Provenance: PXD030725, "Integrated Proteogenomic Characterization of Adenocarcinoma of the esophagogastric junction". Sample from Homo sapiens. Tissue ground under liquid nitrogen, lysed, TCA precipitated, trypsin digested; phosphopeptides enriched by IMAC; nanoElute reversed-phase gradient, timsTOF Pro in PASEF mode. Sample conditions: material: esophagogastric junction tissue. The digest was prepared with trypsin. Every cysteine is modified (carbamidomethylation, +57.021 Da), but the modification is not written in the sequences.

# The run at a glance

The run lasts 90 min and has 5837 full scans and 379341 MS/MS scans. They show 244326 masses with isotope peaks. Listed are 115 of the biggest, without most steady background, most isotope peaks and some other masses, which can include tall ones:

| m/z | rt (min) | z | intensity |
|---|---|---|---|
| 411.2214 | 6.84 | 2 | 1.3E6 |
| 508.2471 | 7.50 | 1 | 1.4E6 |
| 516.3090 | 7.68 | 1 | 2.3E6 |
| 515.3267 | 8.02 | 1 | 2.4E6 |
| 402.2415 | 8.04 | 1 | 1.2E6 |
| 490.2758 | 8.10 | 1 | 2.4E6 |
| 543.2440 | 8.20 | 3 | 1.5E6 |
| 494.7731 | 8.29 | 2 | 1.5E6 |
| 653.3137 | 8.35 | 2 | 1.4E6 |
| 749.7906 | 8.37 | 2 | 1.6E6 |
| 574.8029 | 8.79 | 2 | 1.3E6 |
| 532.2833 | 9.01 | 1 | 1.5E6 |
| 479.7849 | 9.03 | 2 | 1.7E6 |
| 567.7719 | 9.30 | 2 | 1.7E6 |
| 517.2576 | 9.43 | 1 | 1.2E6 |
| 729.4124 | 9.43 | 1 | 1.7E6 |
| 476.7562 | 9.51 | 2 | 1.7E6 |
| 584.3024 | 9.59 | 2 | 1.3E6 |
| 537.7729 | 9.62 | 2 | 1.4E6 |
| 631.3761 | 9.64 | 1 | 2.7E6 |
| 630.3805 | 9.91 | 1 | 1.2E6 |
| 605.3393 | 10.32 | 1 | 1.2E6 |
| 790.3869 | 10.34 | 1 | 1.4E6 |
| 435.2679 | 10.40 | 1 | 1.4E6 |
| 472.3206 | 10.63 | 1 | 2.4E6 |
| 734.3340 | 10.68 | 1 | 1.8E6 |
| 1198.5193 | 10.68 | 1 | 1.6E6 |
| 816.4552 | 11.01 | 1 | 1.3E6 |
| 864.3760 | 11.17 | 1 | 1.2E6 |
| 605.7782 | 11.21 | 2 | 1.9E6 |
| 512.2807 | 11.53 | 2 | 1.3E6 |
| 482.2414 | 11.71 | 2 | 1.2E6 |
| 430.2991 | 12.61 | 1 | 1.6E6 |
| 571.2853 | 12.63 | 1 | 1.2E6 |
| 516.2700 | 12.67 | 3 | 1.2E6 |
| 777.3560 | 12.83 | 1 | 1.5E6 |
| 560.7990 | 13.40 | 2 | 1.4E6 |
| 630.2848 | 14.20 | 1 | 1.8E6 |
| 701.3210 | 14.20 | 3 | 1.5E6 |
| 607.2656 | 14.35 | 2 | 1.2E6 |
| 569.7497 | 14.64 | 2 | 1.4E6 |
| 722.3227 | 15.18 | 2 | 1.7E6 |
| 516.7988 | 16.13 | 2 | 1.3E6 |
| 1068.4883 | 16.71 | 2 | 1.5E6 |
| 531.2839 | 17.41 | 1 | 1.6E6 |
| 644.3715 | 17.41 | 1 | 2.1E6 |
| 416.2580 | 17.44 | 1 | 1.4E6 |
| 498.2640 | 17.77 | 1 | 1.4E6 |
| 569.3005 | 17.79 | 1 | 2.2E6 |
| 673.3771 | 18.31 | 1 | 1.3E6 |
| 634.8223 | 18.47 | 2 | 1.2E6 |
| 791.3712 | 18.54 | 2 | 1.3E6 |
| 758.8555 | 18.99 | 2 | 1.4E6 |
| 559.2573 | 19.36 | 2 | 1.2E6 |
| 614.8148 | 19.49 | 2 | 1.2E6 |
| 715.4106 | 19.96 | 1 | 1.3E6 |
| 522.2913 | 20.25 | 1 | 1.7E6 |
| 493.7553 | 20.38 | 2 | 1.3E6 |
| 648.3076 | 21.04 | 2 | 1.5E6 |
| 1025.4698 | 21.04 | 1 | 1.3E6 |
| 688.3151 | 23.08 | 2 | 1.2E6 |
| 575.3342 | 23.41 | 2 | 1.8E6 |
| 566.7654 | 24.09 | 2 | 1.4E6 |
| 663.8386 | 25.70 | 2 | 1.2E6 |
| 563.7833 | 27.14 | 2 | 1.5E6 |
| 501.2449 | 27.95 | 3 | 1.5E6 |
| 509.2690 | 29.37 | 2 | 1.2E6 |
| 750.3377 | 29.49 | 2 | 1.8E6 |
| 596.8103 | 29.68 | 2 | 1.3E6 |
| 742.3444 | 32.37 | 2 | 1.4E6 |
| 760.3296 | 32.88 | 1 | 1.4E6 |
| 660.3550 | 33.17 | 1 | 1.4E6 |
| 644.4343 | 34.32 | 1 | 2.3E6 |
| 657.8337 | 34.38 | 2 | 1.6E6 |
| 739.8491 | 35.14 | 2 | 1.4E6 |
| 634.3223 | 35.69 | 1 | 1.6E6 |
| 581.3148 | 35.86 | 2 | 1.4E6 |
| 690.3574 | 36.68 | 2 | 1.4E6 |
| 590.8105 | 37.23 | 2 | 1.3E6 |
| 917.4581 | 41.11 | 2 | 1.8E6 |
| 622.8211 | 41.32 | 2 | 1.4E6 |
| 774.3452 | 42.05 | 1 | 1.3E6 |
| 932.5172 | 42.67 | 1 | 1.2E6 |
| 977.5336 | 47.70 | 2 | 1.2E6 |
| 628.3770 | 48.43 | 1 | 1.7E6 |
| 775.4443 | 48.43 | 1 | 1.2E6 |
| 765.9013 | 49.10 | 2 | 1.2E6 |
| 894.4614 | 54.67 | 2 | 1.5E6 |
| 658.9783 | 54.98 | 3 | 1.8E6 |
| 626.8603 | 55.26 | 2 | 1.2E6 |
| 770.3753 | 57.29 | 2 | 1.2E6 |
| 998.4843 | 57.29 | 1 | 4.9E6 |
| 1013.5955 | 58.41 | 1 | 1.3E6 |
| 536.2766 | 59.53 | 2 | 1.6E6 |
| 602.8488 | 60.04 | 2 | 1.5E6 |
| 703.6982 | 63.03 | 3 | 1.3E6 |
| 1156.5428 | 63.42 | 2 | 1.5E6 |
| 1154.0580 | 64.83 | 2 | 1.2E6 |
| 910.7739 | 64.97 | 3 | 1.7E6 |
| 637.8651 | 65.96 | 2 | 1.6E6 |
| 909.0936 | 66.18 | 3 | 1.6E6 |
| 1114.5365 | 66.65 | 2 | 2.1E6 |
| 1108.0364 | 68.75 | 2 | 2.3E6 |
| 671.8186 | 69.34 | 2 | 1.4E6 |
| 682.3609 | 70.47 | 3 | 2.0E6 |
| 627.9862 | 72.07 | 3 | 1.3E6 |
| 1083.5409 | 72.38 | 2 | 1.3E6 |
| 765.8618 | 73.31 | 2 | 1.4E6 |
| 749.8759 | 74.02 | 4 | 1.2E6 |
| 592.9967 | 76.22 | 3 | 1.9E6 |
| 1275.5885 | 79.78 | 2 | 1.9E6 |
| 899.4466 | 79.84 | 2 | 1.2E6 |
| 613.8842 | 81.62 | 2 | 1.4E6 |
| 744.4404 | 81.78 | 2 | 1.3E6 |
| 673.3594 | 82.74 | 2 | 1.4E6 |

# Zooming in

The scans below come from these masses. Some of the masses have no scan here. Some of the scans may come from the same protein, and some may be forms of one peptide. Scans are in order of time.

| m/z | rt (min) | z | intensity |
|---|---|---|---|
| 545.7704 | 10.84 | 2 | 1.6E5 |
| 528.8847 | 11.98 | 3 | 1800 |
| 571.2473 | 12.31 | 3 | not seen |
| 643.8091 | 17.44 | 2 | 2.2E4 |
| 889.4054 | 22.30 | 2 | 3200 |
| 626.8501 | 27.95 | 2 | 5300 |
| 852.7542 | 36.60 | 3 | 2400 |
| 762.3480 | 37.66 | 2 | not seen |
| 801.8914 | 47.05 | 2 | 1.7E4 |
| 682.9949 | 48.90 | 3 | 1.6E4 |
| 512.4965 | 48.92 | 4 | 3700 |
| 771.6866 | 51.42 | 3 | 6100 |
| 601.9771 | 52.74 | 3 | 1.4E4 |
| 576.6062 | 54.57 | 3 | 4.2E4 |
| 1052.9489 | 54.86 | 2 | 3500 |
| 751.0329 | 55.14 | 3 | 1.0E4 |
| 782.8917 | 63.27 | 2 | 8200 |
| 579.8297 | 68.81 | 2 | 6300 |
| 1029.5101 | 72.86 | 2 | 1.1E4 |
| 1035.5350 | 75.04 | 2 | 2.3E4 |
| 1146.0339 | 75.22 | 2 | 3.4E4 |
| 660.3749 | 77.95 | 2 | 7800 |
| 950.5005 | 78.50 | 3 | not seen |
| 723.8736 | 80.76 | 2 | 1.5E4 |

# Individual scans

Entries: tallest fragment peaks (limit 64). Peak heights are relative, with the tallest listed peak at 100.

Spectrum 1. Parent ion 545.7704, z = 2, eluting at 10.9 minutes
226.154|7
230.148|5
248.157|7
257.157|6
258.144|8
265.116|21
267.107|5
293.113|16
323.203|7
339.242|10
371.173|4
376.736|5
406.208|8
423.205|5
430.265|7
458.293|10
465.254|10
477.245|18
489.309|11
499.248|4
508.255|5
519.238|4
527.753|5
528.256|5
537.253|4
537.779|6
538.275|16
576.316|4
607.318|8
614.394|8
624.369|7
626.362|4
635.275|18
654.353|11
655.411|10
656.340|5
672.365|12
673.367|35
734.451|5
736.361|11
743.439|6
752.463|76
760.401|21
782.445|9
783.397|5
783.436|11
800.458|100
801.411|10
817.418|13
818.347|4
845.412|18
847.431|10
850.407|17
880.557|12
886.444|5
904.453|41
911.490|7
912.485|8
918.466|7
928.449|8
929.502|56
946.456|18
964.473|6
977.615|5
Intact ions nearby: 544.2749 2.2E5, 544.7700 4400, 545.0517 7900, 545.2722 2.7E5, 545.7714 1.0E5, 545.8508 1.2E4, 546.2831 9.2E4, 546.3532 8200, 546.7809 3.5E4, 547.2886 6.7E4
Top hit: no peptide assigned
Part of the spectrum fits: GQGSSPVAMQK [z=2] - 477.245 -> y4, 576.316 -> y5, 673.367 -> y6, 760.401 -> y7, 847.431 -> y8, 904.453 -> y9

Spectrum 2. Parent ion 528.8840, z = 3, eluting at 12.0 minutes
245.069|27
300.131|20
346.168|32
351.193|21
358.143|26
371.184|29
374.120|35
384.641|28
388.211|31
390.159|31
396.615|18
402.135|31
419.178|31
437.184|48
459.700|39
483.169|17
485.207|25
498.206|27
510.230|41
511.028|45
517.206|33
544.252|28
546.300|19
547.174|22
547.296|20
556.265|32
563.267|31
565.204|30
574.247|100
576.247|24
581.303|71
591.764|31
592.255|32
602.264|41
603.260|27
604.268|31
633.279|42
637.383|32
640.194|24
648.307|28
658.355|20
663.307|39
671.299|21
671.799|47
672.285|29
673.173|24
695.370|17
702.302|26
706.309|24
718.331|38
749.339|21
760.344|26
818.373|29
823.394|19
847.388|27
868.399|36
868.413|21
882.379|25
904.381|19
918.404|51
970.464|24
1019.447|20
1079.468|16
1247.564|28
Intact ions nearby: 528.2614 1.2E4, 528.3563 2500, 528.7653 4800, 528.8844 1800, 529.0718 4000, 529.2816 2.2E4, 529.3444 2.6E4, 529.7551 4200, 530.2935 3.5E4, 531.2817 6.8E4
Top hit: DEGTYTCALHHSGH
Estimated probability: 0.80
Close rivals: something unlisted, 0.20
Source protein: Thy-1 membrane glycoprotein (THY1, P04216), if the peptide is right
Ion assignments: 300.131 -> y3, 388.211 -> LHH internal, 419.178 -> y4-H2O, 437.184 -> y4, 459.700 -> y8^2+, 510.230 -> y9^2+, 574.247 -> y5, 591.764 -> y10^2+, 633.279 -> y11-H2O^2+, 918.404 -> y8, 1019.447 -> y9

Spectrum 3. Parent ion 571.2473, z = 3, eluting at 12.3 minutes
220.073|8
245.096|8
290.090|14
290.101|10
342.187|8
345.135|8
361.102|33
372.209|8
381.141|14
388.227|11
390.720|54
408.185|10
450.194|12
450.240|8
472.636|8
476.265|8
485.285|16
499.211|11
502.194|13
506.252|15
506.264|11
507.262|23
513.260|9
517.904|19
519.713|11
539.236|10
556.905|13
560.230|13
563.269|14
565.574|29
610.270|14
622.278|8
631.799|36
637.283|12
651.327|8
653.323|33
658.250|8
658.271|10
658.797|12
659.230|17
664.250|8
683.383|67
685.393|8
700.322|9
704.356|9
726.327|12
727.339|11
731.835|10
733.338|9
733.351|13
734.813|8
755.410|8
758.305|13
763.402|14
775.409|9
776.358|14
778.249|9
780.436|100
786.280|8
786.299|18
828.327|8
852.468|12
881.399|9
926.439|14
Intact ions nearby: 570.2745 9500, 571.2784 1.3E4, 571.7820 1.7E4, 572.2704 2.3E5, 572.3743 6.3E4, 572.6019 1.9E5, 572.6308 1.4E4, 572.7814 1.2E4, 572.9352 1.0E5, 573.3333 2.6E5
Top hit: CSMAHAQLCFHGHR
Estimated probability: 0.99
Source protein: C-Jun-amino-terminal kinase-interacting protein 4 (SPAG9, O60271)
Ion assignments: 220.073 -> a2, 361.102 -> b3-H2O, 450.194 -> b8^2+, 506.264 -> y4, 517.904 -> y13^3+, 563.269 -> y9^2+, 565.574 -> precursor-NH3^3+, 631.799 -> y10^2+, 653.323 -> y5, 658.250 -> b6, 658.797 -> y11-NH3^2+, 758.305 -> a7, 776.358 -> y13^2+, 786.299 -> b7, 926.439 -> y7

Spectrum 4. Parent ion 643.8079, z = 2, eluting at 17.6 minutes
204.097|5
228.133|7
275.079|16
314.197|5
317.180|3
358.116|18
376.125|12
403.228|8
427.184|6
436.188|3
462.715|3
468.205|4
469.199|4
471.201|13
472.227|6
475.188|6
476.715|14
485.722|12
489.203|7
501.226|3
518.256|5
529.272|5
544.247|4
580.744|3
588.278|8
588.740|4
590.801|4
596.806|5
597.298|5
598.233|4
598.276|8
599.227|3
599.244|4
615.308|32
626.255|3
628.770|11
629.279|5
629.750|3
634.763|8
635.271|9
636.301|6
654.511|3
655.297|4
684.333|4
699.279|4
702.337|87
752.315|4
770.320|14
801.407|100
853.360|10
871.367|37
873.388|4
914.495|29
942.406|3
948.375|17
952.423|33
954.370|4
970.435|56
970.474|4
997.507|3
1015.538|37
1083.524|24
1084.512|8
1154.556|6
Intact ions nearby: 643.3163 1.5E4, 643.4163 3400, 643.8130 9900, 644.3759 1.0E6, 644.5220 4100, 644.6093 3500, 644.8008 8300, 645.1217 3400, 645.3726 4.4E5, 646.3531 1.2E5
Top hit: NSVCHTATVIAN
Estimated probability: 0.99
Source protein: 26S proteasome non-ATPase regulatory subunit 1 (PSMD1, Q99460)
Ion assignments: 204.097 -> y2, 317.180 -> y3, 427.184 -> b8-H2O^2+, 436.188 -> b8^2+, 476.715 -> b9-H2O^2+, 485.722 -> b9^2+, 598.233 -> b5, 699.279 -> b6, 752.315 -> b7-H2O, 770.320 -> b7, 853.360 -> b8-H2O, 871.367 -> b8, 952.423 -> b9-H2O, 970.435 -> b9, 1083.524 -> b10, 1154.556 -> b11

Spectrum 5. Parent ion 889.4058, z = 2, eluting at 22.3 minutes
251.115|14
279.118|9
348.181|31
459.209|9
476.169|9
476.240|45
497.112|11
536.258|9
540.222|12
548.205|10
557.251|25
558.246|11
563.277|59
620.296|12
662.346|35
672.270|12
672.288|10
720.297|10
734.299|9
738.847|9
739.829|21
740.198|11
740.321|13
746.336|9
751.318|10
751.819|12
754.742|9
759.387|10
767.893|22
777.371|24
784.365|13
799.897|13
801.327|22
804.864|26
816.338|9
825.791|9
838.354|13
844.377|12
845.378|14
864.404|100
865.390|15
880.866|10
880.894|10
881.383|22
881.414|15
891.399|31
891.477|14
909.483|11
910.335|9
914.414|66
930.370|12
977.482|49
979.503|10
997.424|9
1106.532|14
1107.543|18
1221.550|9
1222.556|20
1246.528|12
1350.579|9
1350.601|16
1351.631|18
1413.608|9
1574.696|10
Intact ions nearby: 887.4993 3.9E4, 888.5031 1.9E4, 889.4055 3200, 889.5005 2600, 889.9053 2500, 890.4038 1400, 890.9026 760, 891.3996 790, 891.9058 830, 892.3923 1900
Top hit: AVEQEDELSDVSQGGSK
Estimated probability: 0.99
Source protein: C-Jun-amino-terminal kinase-interacting protein 4 (SPAG9, O60271)
Ion assignments: 476.240 -> y5, 540.222 -> b5-NH3, 557.251 -> b5, 563.277 -> y6, 662.346 -> y7, 672.288 -> b6, 739.829 -> y14^2+, 777.371 -> y8, 801.327 -> b7, 845.378 -> y16-NH3^2+, 864.404 -> y9, 880.894 -> precursor-NH3^2+, 914.414 -> b8, 977.482 -> y10, 1106.532 -> y11, 1107.543 -> y11 13C, 1221.550 -> y12, 1350.601 -> y13, 1413.608 -> b13-NH3

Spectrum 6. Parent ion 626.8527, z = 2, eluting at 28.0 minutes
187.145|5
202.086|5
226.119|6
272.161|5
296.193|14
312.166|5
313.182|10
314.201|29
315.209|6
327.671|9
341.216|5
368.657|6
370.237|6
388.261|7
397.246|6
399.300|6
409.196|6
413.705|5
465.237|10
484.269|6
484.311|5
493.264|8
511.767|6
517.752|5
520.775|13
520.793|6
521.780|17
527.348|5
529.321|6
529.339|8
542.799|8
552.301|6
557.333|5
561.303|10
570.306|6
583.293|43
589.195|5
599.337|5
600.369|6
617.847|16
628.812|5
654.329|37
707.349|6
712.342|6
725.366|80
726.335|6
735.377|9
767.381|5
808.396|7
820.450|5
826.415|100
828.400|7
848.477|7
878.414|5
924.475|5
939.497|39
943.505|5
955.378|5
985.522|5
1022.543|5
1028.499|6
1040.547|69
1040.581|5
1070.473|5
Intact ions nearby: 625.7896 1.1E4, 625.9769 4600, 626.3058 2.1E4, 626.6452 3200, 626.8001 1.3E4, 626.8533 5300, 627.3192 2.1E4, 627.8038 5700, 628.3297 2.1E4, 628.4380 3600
Top hit: LVTITAAGVDHR
Estimated probability: 0.99
Source protein: Proteasome subunit beta type-9 (PSMB9, P28065)
Ion assignments: 296.193 -> b3-H2O, 327.671 -> y6^2+, 409.196 -> y3-H2O, 511.767 -> y10-H2O^2+, 520.775 -> y10^2+, 561.303 -> y11-H2O^2+, 570.306 -> y11^2+, 583.293 -> y5, 617.847 -> precursor-H2O^2+, 654.329 -> y6, 707.349 -> y7-H2O, 725.366 -> y7, 808.396 -> y8-H2O, 826.415 -> y8, 939.497 -> y9, 1022.543 -> y10-H2O, 1040.547 -> y10

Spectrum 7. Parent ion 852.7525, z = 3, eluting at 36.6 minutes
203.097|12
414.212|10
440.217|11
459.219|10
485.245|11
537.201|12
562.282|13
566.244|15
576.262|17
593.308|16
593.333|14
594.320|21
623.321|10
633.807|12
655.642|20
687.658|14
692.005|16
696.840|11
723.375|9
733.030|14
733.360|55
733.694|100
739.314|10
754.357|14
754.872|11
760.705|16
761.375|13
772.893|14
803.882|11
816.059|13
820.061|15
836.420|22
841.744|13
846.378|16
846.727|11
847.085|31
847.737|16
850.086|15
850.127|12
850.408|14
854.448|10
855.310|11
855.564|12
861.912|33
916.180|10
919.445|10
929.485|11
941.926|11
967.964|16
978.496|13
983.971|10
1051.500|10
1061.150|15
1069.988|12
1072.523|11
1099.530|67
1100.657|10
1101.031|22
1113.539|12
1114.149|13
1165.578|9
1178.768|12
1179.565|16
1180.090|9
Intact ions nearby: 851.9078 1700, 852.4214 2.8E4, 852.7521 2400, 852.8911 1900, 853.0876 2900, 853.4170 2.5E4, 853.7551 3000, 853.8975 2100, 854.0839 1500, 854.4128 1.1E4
Top hit: LYHAHTYQHLQDVDIEPYVSK
Estimated probability: 0.90
Source protein: C-Jun-amino-terminal kinase-interacting protein 4 (SPAG9, O60271)
Ion assignments: 414.212 -> b3, 485.245 -> b4, 576.262 -> b9^2+, 593.333 -> y5, 696.840 -> b11^2+, 754.357 -> b12^2+, 760.705 -> y19^3+, 803.882 -> b13^2+, 847.085 -> precursor-NH3^3+, 967.964 -> y16^2+

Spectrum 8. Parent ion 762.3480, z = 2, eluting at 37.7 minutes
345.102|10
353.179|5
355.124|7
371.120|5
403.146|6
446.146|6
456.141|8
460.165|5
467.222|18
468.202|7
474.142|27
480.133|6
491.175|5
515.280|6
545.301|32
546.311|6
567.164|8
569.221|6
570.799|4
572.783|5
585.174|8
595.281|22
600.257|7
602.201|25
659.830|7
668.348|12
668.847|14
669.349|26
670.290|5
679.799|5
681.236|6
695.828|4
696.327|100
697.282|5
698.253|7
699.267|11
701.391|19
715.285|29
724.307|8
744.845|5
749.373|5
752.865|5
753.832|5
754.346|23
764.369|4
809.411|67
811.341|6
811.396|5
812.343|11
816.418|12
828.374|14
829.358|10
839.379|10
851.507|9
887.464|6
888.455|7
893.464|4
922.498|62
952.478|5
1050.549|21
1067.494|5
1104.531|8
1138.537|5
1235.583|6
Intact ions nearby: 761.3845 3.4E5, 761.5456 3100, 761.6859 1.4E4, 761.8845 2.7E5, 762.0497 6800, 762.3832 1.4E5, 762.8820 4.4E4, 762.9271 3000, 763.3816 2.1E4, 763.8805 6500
Top hit: DDNEQLITQYER
Estimated probability: 0.99
Source protein: C-Jun-amino-terminal kinase-interacting protein 4 (SPAG9, O60271)
Ion assignments: 345.102 -> b3, 446.146 -> a4, 467.222 -> y3, 474.142 -> b4, 585.174 -> b5-NH3, 595.281 -> y4, 602.201 -> b5, 695.828 -> y11-H2O^2+, 696.327 -> y5, 697.282 -> b6-H2O, 698.253 -> b6-NH3, 715.285 -> b6, 753.832 -> precursor-NH3^2+, 809.411 -> y6, 811.341 -> b7-NH3, 828.374 -> b7, 922.498 -> y7, 1050.549 -> y8

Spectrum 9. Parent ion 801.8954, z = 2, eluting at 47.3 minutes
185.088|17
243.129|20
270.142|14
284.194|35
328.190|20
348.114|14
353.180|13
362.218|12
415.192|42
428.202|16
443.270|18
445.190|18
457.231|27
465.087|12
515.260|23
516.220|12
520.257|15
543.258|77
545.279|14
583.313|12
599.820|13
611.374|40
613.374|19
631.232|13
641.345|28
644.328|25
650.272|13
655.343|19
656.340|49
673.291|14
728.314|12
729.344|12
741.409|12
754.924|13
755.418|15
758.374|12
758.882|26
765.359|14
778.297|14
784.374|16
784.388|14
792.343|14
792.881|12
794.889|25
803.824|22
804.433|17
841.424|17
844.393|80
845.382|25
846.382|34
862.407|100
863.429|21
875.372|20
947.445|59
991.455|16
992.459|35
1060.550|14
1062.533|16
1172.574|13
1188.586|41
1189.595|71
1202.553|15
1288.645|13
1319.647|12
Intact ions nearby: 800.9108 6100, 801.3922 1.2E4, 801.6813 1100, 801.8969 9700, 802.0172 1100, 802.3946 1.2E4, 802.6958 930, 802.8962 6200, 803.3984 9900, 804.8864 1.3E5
Top hit: SPMVQIYELEEHK
Estimated probability: 0.99
Source protein: 5'-AMP-activated protein kinase subunit gamma-2 (PRKAG2, Q9UGJ0)
Ion assignments: 515.260 -> a5, 543.258 -> b5, 644.328 -> y10^2+, 655.343 -> y5, 656.340 -> b6, 758.374 -> y12^2+, 784.388 -> y6, 792.881 -> precursor-H2O^2+, 947.445 -> y7, 1060.550 -> y8, 1172.574 -> b10-H2O, 1188.586 -> y9
Likely co-fragmented peptide: AVLVDLEPGTMDSVR [z=2] - 284.194 -> b3, 611.374 -> b6, 765.359 -> y7, 862.407 -> y8, 991.455 -> y9

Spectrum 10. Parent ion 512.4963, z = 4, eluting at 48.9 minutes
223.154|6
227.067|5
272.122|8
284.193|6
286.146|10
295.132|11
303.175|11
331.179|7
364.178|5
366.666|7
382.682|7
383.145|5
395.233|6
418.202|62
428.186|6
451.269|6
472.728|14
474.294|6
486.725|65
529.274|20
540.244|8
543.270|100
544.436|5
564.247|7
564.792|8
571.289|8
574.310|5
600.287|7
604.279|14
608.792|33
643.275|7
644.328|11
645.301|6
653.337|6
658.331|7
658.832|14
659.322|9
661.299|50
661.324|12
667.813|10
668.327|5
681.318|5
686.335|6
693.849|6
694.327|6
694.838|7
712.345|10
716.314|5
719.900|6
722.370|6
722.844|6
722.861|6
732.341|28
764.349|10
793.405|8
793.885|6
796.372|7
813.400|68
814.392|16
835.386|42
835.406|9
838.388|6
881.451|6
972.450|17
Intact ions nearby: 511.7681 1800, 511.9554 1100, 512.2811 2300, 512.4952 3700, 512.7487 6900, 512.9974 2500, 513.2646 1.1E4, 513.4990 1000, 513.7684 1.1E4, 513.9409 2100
Top hit: YREDLSAHLMVAGWDQR
Estimated probability: 0.99
Source protein: Proteasome subunit beta type-9 (PSMB9, P28065)
Ion assignments: 286.146 -> y2-NH3, 303.175 -> y2, 382.682 -> b6^2+, 418.202 -> y3, 472.728 -> y8-H2O^2+, 486.725 -> b8^2+, 529.274 -> y9-H2O^2+, 543.270 -> b9^2+, 564.247 -> b4, 600.287 -> b10-NH3^2+, 604.279 -> y4, 608.792 -> b10^2+, 658.331 -> b11^2+, 659.322 -> b5-H2O, 661.299 -> y5, 693.849 -> b12^2+, 722.370 -> b13^2+, 732.341 -> y6, 764.349 -> b6, 813.400 -> y7-H2O, 814.392 -> y7-NH3, 835.386 -> b7, 972.450 -> b8

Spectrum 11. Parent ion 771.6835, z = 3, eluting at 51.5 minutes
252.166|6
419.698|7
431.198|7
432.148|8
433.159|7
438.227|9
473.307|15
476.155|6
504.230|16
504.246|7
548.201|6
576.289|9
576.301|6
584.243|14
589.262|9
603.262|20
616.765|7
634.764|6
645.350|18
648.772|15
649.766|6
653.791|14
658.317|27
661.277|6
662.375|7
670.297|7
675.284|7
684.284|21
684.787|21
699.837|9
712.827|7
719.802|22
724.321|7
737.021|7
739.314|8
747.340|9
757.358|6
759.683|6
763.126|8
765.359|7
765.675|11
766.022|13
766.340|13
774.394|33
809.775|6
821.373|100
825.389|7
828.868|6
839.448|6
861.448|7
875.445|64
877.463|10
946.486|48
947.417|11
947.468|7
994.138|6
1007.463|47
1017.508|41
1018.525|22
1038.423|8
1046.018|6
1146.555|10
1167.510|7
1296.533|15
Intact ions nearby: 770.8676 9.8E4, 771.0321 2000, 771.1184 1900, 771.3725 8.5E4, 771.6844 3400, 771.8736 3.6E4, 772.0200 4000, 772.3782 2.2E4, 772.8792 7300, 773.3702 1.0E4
Top hit: REDSGLYWCEAATEDGNVLK
Estimated probability: 0.99
Source protein: High affinity immunoglobulin gamma Fc receptor I (FCGR1A, P12314)
Ion assignments: 438.227 -> y8^2+, 473.307 -> y4, 476.155 -> WCE internal, 504.230 -> b8^2+, 584.243 -> b9^2+, 645.350 -> y6, 648.772 -> b10^2+, 653.791 -> y12^2+, 658.317 -> b6, 675.284 -> b11-H2O^2+, 684.284 -> b11^2+, 684.787 -> b11^2+ 13C, 719.802 -> b12^2+, 757.358 -> y7-NH3, 765.675 -> precursor-H2O^3+, 766.022 -> precursor-NH3^3+, 774.394 -> y7, 821.373 -> b7, 875.445 -> y8, 946.486 -> y9, 1007.463 -> b8, 1017.508 -> y10, 1146.555 -> y11, 1167.510 -> b9, 1296.533 -> b10

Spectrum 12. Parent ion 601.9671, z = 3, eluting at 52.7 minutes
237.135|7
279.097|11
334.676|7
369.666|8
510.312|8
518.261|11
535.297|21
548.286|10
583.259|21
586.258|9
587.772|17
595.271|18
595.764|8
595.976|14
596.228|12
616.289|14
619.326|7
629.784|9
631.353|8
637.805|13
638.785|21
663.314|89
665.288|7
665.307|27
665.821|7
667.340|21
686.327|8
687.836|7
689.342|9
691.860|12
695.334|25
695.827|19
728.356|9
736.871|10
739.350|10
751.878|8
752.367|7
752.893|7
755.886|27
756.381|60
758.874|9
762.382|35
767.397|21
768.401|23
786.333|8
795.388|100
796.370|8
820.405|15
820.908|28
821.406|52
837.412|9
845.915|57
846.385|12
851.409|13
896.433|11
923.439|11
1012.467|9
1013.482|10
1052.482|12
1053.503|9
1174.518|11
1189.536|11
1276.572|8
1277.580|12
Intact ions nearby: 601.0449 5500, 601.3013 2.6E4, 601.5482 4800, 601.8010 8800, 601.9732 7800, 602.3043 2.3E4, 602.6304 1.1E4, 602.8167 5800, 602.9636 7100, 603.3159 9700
Top hit: LTSILSHEEQMFVNR
Estimated probability: 0.99
Source protein: Versican core protein (VCAN, P13611)
Ion assignments: 535.297 -> y4, 595.271 -> y9^2+, 595.976 -> precursor-H2O^3+, 629.784 -> y10-H2O^2+, 638.785 -> y10^2+, 686.327 -> y11-H2O^2+, 695.334 -> y11^2+, 751.878 -> y12^2+, 795.388 -> y13^2+, 837.412 -> y14-NH3^2+, 845.915 -> y14^2+, 923.439 -> y7, 1052.482 -> y8, 1189.536 -> y9, 1276.572 -> y10, 1277.580 -> y10 13C

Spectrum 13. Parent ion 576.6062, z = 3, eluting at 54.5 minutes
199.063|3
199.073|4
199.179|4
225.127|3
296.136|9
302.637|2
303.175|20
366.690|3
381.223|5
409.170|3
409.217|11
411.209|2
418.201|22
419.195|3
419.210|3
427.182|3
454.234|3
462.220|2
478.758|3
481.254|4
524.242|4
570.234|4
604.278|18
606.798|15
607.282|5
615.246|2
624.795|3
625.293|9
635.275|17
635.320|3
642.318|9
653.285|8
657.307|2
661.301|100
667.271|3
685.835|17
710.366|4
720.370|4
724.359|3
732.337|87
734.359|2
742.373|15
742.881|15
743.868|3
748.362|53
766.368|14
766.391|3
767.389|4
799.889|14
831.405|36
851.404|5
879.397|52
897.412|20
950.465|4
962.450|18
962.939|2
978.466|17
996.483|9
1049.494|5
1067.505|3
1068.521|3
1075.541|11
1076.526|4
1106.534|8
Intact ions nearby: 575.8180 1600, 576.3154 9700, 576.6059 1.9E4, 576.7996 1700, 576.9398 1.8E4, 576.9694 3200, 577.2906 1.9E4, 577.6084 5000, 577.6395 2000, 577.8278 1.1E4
Against scan 10, the neutral mass is about 319.16 Da lighter. Shared peaks include that scan's y2, y3, y4, y5 and y6. Shifted by that mass: scan 10's b8 to 653.285 (b6 here).
Top hit: EDLSAHLMVAGWDQR
Estimated probability: 0.99
Source protein: Proteasome subunit beta type-9 (PSMB9, P28065)
Ion assignments: 296.136 -> SAH internal, 303.175 -> y2, 409.217 -> LSAH internal, 418.201 -> y3, 427.182 -> b4-H2O, 481.254 -> HLMV internal, 604.278 -> y4, 606.798 -> y10^2+, 625.293 -> a6, 635.275 -> b6-H2O, 642.318 -> y11^2+, 653.285 -> b6, 661.301 -> y5, 685.835 -> y12^2+, 732.337 -> y6, 742.373 -> y13^2+, 742.881 -> y13^2+ 13C, 748.362 -> b7-H2O, 766.368 -> b7, 799.889 -> y14^2+, 831.405 -> y7, 879.397 -> b8-H2O, 897.412 -> b8, 962.450 -> y8, 978.466 -> b9-H2O, 996.483 -> b9, 1049.494 -> b10-H2O, 1067.505 -> b10, 1075.541 -> y9, 1106.534 -> b11-H2O

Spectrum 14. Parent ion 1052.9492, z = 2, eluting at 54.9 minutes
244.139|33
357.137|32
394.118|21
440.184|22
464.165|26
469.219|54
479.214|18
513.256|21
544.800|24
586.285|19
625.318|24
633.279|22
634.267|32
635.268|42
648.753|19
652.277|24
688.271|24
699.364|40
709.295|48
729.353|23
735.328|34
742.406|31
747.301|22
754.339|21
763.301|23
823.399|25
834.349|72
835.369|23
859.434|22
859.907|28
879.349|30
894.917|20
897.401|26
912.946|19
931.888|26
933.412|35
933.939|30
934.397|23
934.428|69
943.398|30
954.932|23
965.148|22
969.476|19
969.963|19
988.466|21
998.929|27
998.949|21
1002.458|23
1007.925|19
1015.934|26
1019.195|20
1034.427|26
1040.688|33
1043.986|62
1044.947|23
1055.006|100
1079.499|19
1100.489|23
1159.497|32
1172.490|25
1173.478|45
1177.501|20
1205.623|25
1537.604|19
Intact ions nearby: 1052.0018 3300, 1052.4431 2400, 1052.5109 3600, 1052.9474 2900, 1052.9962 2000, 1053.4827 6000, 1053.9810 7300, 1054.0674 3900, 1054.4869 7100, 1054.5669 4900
Top hit: LEFEDEAVEDSESGVYMR
Estimated probability: 0.99
Source protein: 5'-AMP-activated protein kinase subunit gamma-2 (PRKAG2, Q9UGJ0)
Ion assignments: 469.219 -> y3, 625.318 -> y5, 634.267 -> b5, 763.301 -> b6, 834.349 -> b7, 931.888 -> y16^2+, 933.412 -> b8, 1159.497 -> b10-H2O, 1172.490 -> y10, 1177.501 -> b10, 1537.604 -> b14

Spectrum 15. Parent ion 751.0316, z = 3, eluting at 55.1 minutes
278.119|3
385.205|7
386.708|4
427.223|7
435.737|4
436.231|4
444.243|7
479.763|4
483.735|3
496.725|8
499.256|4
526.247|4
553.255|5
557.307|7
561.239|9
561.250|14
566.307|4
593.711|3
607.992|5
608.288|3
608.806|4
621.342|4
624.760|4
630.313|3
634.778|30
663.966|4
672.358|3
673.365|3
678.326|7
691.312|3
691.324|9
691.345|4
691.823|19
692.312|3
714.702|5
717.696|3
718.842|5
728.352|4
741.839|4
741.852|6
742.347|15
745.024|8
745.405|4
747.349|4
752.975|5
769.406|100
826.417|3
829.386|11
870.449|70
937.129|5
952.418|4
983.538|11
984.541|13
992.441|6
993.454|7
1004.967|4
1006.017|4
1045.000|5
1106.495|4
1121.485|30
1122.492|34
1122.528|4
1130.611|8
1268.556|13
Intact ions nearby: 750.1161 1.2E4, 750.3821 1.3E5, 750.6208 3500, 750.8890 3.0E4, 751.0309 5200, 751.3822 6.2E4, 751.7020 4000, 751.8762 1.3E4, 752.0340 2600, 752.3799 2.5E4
Top hit: not identified

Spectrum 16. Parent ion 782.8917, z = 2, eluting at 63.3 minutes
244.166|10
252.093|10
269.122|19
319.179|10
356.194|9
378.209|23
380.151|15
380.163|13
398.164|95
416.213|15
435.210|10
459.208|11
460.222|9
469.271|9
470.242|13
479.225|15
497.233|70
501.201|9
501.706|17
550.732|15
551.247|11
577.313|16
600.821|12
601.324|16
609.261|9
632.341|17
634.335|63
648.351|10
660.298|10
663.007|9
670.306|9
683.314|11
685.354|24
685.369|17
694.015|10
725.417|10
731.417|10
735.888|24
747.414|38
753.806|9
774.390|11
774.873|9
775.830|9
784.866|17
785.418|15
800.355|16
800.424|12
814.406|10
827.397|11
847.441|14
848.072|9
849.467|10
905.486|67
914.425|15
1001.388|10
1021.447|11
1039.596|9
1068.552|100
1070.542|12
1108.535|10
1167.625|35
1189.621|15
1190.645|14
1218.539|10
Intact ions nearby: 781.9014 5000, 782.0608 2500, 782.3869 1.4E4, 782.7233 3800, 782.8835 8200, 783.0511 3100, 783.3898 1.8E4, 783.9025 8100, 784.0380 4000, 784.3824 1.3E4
Top hit: [Delta:H(2)C(2)]-EGGQVYGTLGGMLTR
Estimated probability: 0.80
Close rivals: something unlisted, 0.20
Source protein: Proteasome subunit beta type-9 (PSMB9, P28065), if the peptide is right
Ion assignments: 252.093 -> b3-H2O, 380.151 -> b4-H2O, 398.164 -> b4, 479.225 -> b5-H2O, 497.233 -> b5, 577.313 -> y5, 634.335 -> y6, 648.351 -> y12^2+, 660.298 -> b6, 747.414 -> y7, 774.390 -> precursor-NH3^2+, 800.355 -> b8-H2O, 905.486 -> y9, 914.425 -> b9-NH3, 1068.552 -> y10, 1167.625 -> y11

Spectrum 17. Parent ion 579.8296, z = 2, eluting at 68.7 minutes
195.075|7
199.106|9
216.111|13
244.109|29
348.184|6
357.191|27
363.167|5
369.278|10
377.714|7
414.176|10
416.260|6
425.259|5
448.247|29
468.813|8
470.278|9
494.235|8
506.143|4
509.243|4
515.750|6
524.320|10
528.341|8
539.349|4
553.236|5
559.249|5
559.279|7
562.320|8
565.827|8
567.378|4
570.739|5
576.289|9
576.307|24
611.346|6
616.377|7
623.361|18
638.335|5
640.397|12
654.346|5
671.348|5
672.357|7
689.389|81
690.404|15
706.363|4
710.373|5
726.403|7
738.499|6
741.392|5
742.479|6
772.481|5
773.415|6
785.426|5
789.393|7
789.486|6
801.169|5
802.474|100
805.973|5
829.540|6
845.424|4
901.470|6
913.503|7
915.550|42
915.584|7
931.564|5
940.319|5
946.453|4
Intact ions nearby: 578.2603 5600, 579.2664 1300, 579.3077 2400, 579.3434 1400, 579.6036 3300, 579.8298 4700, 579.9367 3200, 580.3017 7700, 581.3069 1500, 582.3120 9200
Top hit: GWLLLQVSSR
Estimated probability: 0.99
Source protein: High affinity immunoglobulin gamma Fc receptor I (FCGR1A, P12314) (or a close relative)
Ion assignments: 216.111 -> a2, 244.109 -> b2, 357.191 -> b3, 448.247 -> y4, 470.278 -> b4, 559.279 -> y5-NH3, 576.307 -> y5, 672.357 -> y6-NH3, 689.389 -> y6, 802.474 -> y7, 915.550 -> y8

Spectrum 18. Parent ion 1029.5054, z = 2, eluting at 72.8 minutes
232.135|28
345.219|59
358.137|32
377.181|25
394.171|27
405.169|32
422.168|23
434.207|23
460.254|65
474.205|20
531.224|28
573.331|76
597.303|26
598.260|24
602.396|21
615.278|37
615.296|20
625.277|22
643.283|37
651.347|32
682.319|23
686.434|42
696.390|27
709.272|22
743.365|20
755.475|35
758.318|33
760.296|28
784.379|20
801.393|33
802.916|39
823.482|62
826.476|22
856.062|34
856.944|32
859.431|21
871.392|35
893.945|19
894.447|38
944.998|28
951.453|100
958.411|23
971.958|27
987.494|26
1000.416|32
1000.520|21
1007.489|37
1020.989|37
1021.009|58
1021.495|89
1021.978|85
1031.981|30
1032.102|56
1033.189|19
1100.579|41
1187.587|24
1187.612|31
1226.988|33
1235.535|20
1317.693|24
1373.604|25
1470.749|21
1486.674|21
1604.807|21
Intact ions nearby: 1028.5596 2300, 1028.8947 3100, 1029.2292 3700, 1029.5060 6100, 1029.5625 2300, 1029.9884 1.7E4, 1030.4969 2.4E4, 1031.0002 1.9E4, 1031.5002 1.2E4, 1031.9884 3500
Top hit: GVDGQWDLSNYHLLDLGR
Estimated probability: 0.99
Source protein: C-Jun-amino-terminal kinase-interacting protein 4 (SPAG9, O60271)
Ion assignments: 345.219 -> y3, 460.254 -> y4, 573.331 -> y5, 625.277 -> b6-H2O, 643.283 -> b6, 758.318 -> b7, 801.393 -> y13^2+, 823.482 -> y7, 871.392 -> b8, 893.945 -> y15^2+, 894.447 -> y15^2+ 13C, 951.453 -> y16^2+, 958.411 -> b9, 1020.989 -> precursor-NH3^2+, 1021.495 -> precursor-NH3^2+ 13C, 1100.579 -> y9, 1187.612 -> y10, 1235.535 -> b11

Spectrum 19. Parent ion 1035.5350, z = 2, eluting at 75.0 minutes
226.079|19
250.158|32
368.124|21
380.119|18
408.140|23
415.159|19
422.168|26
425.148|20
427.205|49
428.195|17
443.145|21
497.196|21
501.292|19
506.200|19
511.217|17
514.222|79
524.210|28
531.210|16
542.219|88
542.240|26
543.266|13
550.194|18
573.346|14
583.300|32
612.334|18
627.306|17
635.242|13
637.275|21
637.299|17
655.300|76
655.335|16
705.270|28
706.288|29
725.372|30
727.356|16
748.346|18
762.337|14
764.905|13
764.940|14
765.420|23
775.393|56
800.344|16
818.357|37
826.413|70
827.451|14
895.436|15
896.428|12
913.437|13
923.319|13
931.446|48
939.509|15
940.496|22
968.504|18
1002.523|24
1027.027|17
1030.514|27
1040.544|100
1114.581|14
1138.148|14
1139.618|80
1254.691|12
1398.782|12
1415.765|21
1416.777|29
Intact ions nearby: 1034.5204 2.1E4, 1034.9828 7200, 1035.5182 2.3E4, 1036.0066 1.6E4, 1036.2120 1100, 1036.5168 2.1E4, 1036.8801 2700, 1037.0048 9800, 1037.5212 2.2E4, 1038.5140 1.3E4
Top hit: D[Dehydrated]GSSGGVIYLVTITAAGVDHR
Estimated probability: 0.35
Close rivals: DGS[Dehydrated]SGGVIYLVTITAAGVDHR, 0.30; DGSS[Dehydrated]GGVIYLVTITAAGVDHR, 0.25
The peaks do not settle the modification site.
Source protein: Proteasome subunit beta type-9 (PSMB9, P28065)
Ion assignments (top candidate): 368.124 -> b5-H2O, 425.148 -> b6-H2O, 427.205 -> y3, 443.145 -> b6, 514.222 -> a7, 524.210 -> b7-H2O, 542.219 -> b7, 583.300 -> y5, 627.306 -> a8, 637.299 -> b8-H2O, 655.300 -> b8, 725.372 -> y7, 764.940 -> y14^2+, 800.344 -> b9-H2O, 818.357 -> b9, 826.413 -> y8, 913.437 -> b10-H2O, 931.446 -> b10, 939.509 -> y9, 1002.523 -> a11, 1027.027 -> precursor-NH3^2+, 1030.514 -> b11, 1040.544 -> y10, 1139.618 -> y11, 1415.765 -> y13, 1416.777 -> y13 13C

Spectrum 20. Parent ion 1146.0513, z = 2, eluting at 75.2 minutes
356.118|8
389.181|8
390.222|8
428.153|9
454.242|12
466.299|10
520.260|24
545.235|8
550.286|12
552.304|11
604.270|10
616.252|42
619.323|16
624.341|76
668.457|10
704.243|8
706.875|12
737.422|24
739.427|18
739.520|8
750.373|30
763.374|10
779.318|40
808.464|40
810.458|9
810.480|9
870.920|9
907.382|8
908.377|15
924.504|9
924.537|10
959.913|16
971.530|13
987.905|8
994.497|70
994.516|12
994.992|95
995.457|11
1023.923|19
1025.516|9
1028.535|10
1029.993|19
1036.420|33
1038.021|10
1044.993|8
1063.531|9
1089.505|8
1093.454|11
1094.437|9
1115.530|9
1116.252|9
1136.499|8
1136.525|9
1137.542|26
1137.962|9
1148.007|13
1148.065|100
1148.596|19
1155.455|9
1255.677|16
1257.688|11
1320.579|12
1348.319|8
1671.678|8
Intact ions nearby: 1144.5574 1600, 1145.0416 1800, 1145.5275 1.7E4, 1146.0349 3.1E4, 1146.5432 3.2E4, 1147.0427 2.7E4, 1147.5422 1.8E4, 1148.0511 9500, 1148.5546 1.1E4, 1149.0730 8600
Top hit: DTSPGSAYQEGGGLYALGLIHAN
Estimated probability: 0.99
Source protein: 26S proteasome non-ATPase regulatory subunit 1 (PSMD1, Q99460)
Ion assignments: 454.242 -> y4, 604.270 -> PGSAYQ internal, 616.252 -> b7, 624.341 -> y6, 737.422 -> y7, 779.318 -> b8, 808.464 -> y8, 907.382 -> b9, 971.530 -> y9, 994.497 -> y20^2+, 994.992 -> y20^2+ 13C, 1036.420 -> b10, 1038.021 -> y21^2+, 1093.454 -> b11, 1137.542 -> precursor-NH3^2+, 1255.677 -> y13, 1320.579 -> b14

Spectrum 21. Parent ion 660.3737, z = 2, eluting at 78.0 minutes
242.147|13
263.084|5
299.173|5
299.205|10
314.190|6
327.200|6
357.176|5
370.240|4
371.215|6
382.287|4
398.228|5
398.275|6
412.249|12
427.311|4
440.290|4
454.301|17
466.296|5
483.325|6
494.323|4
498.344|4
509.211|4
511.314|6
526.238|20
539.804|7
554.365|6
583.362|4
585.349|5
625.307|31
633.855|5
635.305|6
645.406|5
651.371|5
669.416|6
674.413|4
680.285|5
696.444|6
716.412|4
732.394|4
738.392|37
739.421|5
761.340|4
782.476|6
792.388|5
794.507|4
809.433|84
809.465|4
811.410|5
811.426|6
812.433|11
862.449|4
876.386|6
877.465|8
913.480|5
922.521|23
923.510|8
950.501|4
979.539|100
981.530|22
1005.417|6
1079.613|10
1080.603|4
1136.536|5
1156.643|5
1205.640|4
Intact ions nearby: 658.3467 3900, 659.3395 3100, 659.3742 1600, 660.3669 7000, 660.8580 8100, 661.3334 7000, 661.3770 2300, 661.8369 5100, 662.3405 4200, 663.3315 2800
Top hit: GLAVGIALVMYGR
Estimated probability: 0.99
Source protein: 26S proteasome non-ATPase regulatory subunit 1 (PSMD1, Q99460)
Ion assignments: 242.147 -> b3, 483.325 -> a6, 509.211 -> y4-NH3, 511.314 -> b6, 526.238 -> y4, 539.804 -> y10^2+, 625.307 -> y5, 651.371 -> precursor-H2O^2+, 738.392 -> y6, 792.388 -> y7-NH3, 794.507 -> b9, 809.433 -> y7, 922.521 -> y8, 979.539 -> y9

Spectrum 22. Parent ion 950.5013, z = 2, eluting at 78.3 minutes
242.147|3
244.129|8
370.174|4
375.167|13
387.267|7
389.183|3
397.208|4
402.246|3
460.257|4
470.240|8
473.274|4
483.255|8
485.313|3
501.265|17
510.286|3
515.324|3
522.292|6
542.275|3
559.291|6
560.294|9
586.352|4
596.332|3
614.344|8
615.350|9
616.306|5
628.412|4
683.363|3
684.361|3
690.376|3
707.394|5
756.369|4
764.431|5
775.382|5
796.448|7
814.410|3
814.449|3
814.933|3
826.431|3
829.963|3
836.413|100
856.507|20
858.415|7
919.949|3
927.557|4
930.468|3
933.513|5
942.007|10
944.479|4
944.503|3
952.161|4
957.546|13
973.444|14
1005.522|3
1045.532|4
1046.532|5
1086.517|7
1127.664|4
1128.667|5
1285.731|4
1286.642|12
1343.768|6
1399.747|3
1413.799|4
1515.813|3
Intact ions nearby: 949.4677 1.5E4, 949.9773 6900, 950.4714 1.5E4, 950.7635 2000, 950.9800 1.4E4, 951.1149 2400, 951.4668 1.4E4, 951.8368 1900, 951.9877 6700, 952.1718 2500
Top hit: TSAAGIISLLDEDEPQLK
Estimated probability: 0.90
Source protein: 26S proteasome non-ATPase regulatory subunit 1 (PSMD1, Q99460)
Ion assignments: 242.147 -> AGI internal, 370.174 -> b5-H2O, 483.255 -> b6-H2O, 485.313 -> y4, 501.265 -> b6, 586.352 -> a7, 596.332 -> b7-H2O, 614.344 -> b7, 683.363 -> b8-H2O, 796.448 -> b9-H2O, 858.415 -> y7, 927.557 -> b10, 973.444 -> y8, 1086.517 -> y9, 1286.642 -> b13, 1399.747 -> y12

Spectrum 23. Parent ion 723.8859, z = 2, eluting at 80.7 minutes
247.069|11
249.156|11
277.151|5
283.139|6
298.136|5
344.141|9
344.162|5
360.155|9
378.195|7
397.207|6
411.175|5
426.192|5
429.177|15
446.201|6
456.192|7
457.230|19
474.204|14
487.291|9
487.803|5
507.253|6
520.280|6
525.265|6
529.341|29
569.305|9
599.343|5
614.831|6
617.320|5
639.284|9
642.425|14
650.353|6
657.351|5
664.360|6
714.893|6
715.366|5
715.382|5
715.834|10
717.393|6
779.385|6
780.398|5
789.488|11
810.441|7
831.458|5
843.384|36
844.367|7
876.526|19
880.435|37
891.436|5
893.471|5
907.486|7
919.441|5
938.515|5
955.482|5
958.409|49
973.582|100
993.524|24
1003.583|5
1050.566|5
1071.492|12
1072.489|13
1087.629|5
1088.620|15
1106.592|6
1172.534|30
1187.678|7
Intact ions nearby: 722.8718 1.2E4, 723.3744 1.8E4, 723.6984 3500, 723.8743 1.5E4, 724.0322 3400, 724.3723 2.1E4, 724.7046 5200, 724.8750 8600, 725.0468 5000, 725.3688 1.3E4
Top hit: MDLNPSFLGIALR
Estimated probability: 0.99
Source protein: Polyisoprenoid diphosphate/phosphate phosphohydrolase PLPP6 (PLPP6, Q8IY26)
Ion assignments: 247.069 -> b2, 360.155 -> b3, 446.201 -> a4, 456.192 -> b4-H2O, 474.204 -> b4, 487.291 -> y9^2+, 529.341 -> y5, 642.425 -> y6, 714.893 -> precursor-H2O^2+, 715.382 -> precursor-NH3^2+, 789.488 -> y7, 876.526 -> y8, 958.409 -> b9-NH3, 973.582 -> y9, 1071.492 -> b10-NH3, 1072.489 -> b10-NH3 13C, 1087.629 -> y10

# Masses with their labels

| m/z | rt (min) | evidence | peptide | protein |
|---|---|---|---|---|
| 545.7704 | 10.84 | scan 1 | unassigned | - |
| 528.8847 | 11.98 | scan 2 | DEGTYTCALHHSGH (uncertain) | THY1, if the peptide is right |
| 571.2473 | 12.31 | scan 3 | CSMAHAQLCFHGHR | SPAG9 |
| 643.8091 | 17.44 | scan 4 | NSVCHTATVIAN | PSMD1 |
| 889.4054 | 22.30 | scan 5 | AVEQEDELSDVSQGGSK | SPAG9 |
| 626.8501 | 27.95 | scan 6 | LVTITAAGVDHR | PSMB9 |
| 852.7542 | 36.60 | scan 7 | LYHAHTYQHLQDVDIEPYVSK | SPAG9 |
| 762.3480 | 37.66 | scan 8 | DDNEQLITQYER | SPAG9 |
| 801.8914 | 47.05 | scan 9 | SPMVQIYELEEHK | PRKAG2 |
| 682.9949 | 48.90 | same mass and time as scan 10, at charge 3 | YREDLSAHLMVAGWDQR | PSMB9 |
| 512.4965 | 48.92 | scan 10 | YREDLSAHLMVAGWDQR | PSMB9 |
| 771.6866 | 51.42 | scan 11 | REDSGLYWCEAATEDGNVLK | FCGR1A |
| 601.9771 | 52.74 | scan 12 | LTSILSHEEQMFVNR | VCAN |
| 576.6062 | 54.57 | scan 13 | EDLSAHLMVAGWDQR | PSMB9 |
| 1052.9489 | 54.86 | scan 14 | LEFEDEAVEDSESGVYMR | PRKAG2 |
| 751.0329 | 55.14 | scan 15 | unassigned | - |
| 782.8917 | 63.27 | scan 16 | [Delta:H(2)C(2)]-EGGQVYGTLGGMLTR (uncertain) | PSMB9, if the peptide is right |
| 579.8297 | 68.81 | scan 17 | GWLLLQVSSR | FCGR1A (or a close relative) |
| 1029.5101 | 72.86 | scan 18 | GVDGQWDLSNYHLLDLGR | SPAG9 |
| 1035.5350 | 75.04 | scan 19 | D[Dehydrated]GSSGGVIYLVTITAAGVDHR (site uncertain) | PSMB9 |
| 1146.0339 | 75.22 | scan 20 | DTSPGSAYQEGGGLYALGLIHAN | PSMD1 |
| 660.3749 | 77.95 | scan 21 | GLAVGIALVMYGR | PSMD1 |
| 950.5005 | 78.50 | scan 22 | TSAAGIISLLDEDEPQLK | PSMD1 |
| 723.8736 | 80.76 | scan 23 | MDLNPSFLGIALR | PLPP6 |

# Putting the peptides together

- Scans 3, 5, 7, 8 and 18: 5 peptides of C-Jun-amino-terminal kinase-interacting protein 4 (SPAG9, O60271). These scans cover residues 80-91, 257-273, 1028-1045, 1114-1134 and 1210-1223 of its 1321 residues.
- Scans 4, 20, 21 and 22: 4 peptides of 26S proteasome non-ATPase regulatory subunit 1 (PSMD1, Q99460). These scans cover residues 3-20, 362-373, 430-452 and 547-559 of its 953 residues.
- Scans 6, 10, 13 and 19: 4 peptides of Proteasome subunit beta type-9 (PSMB9, P28065). These scans cover residues 110-126 and 186-206 of its 219 residues. Scan 16 may belong here too.
- Scans 9 and 14: 2 peptides of 5'-AMP-activated protein kinase subunit gamma-2 (PRKAG2, Q9UGJ0). These scans cover residues 246-263 and 333-345 of its 569 residues.
- Scans 11 and 17: 2 peptides of High affinity immunoglobulin gamma Fc receptor I (FCGR1A, P12314). These scans cover residues 103-112 and 252-271 of its 374 residues. 1 of the peptides could also come from a close relative.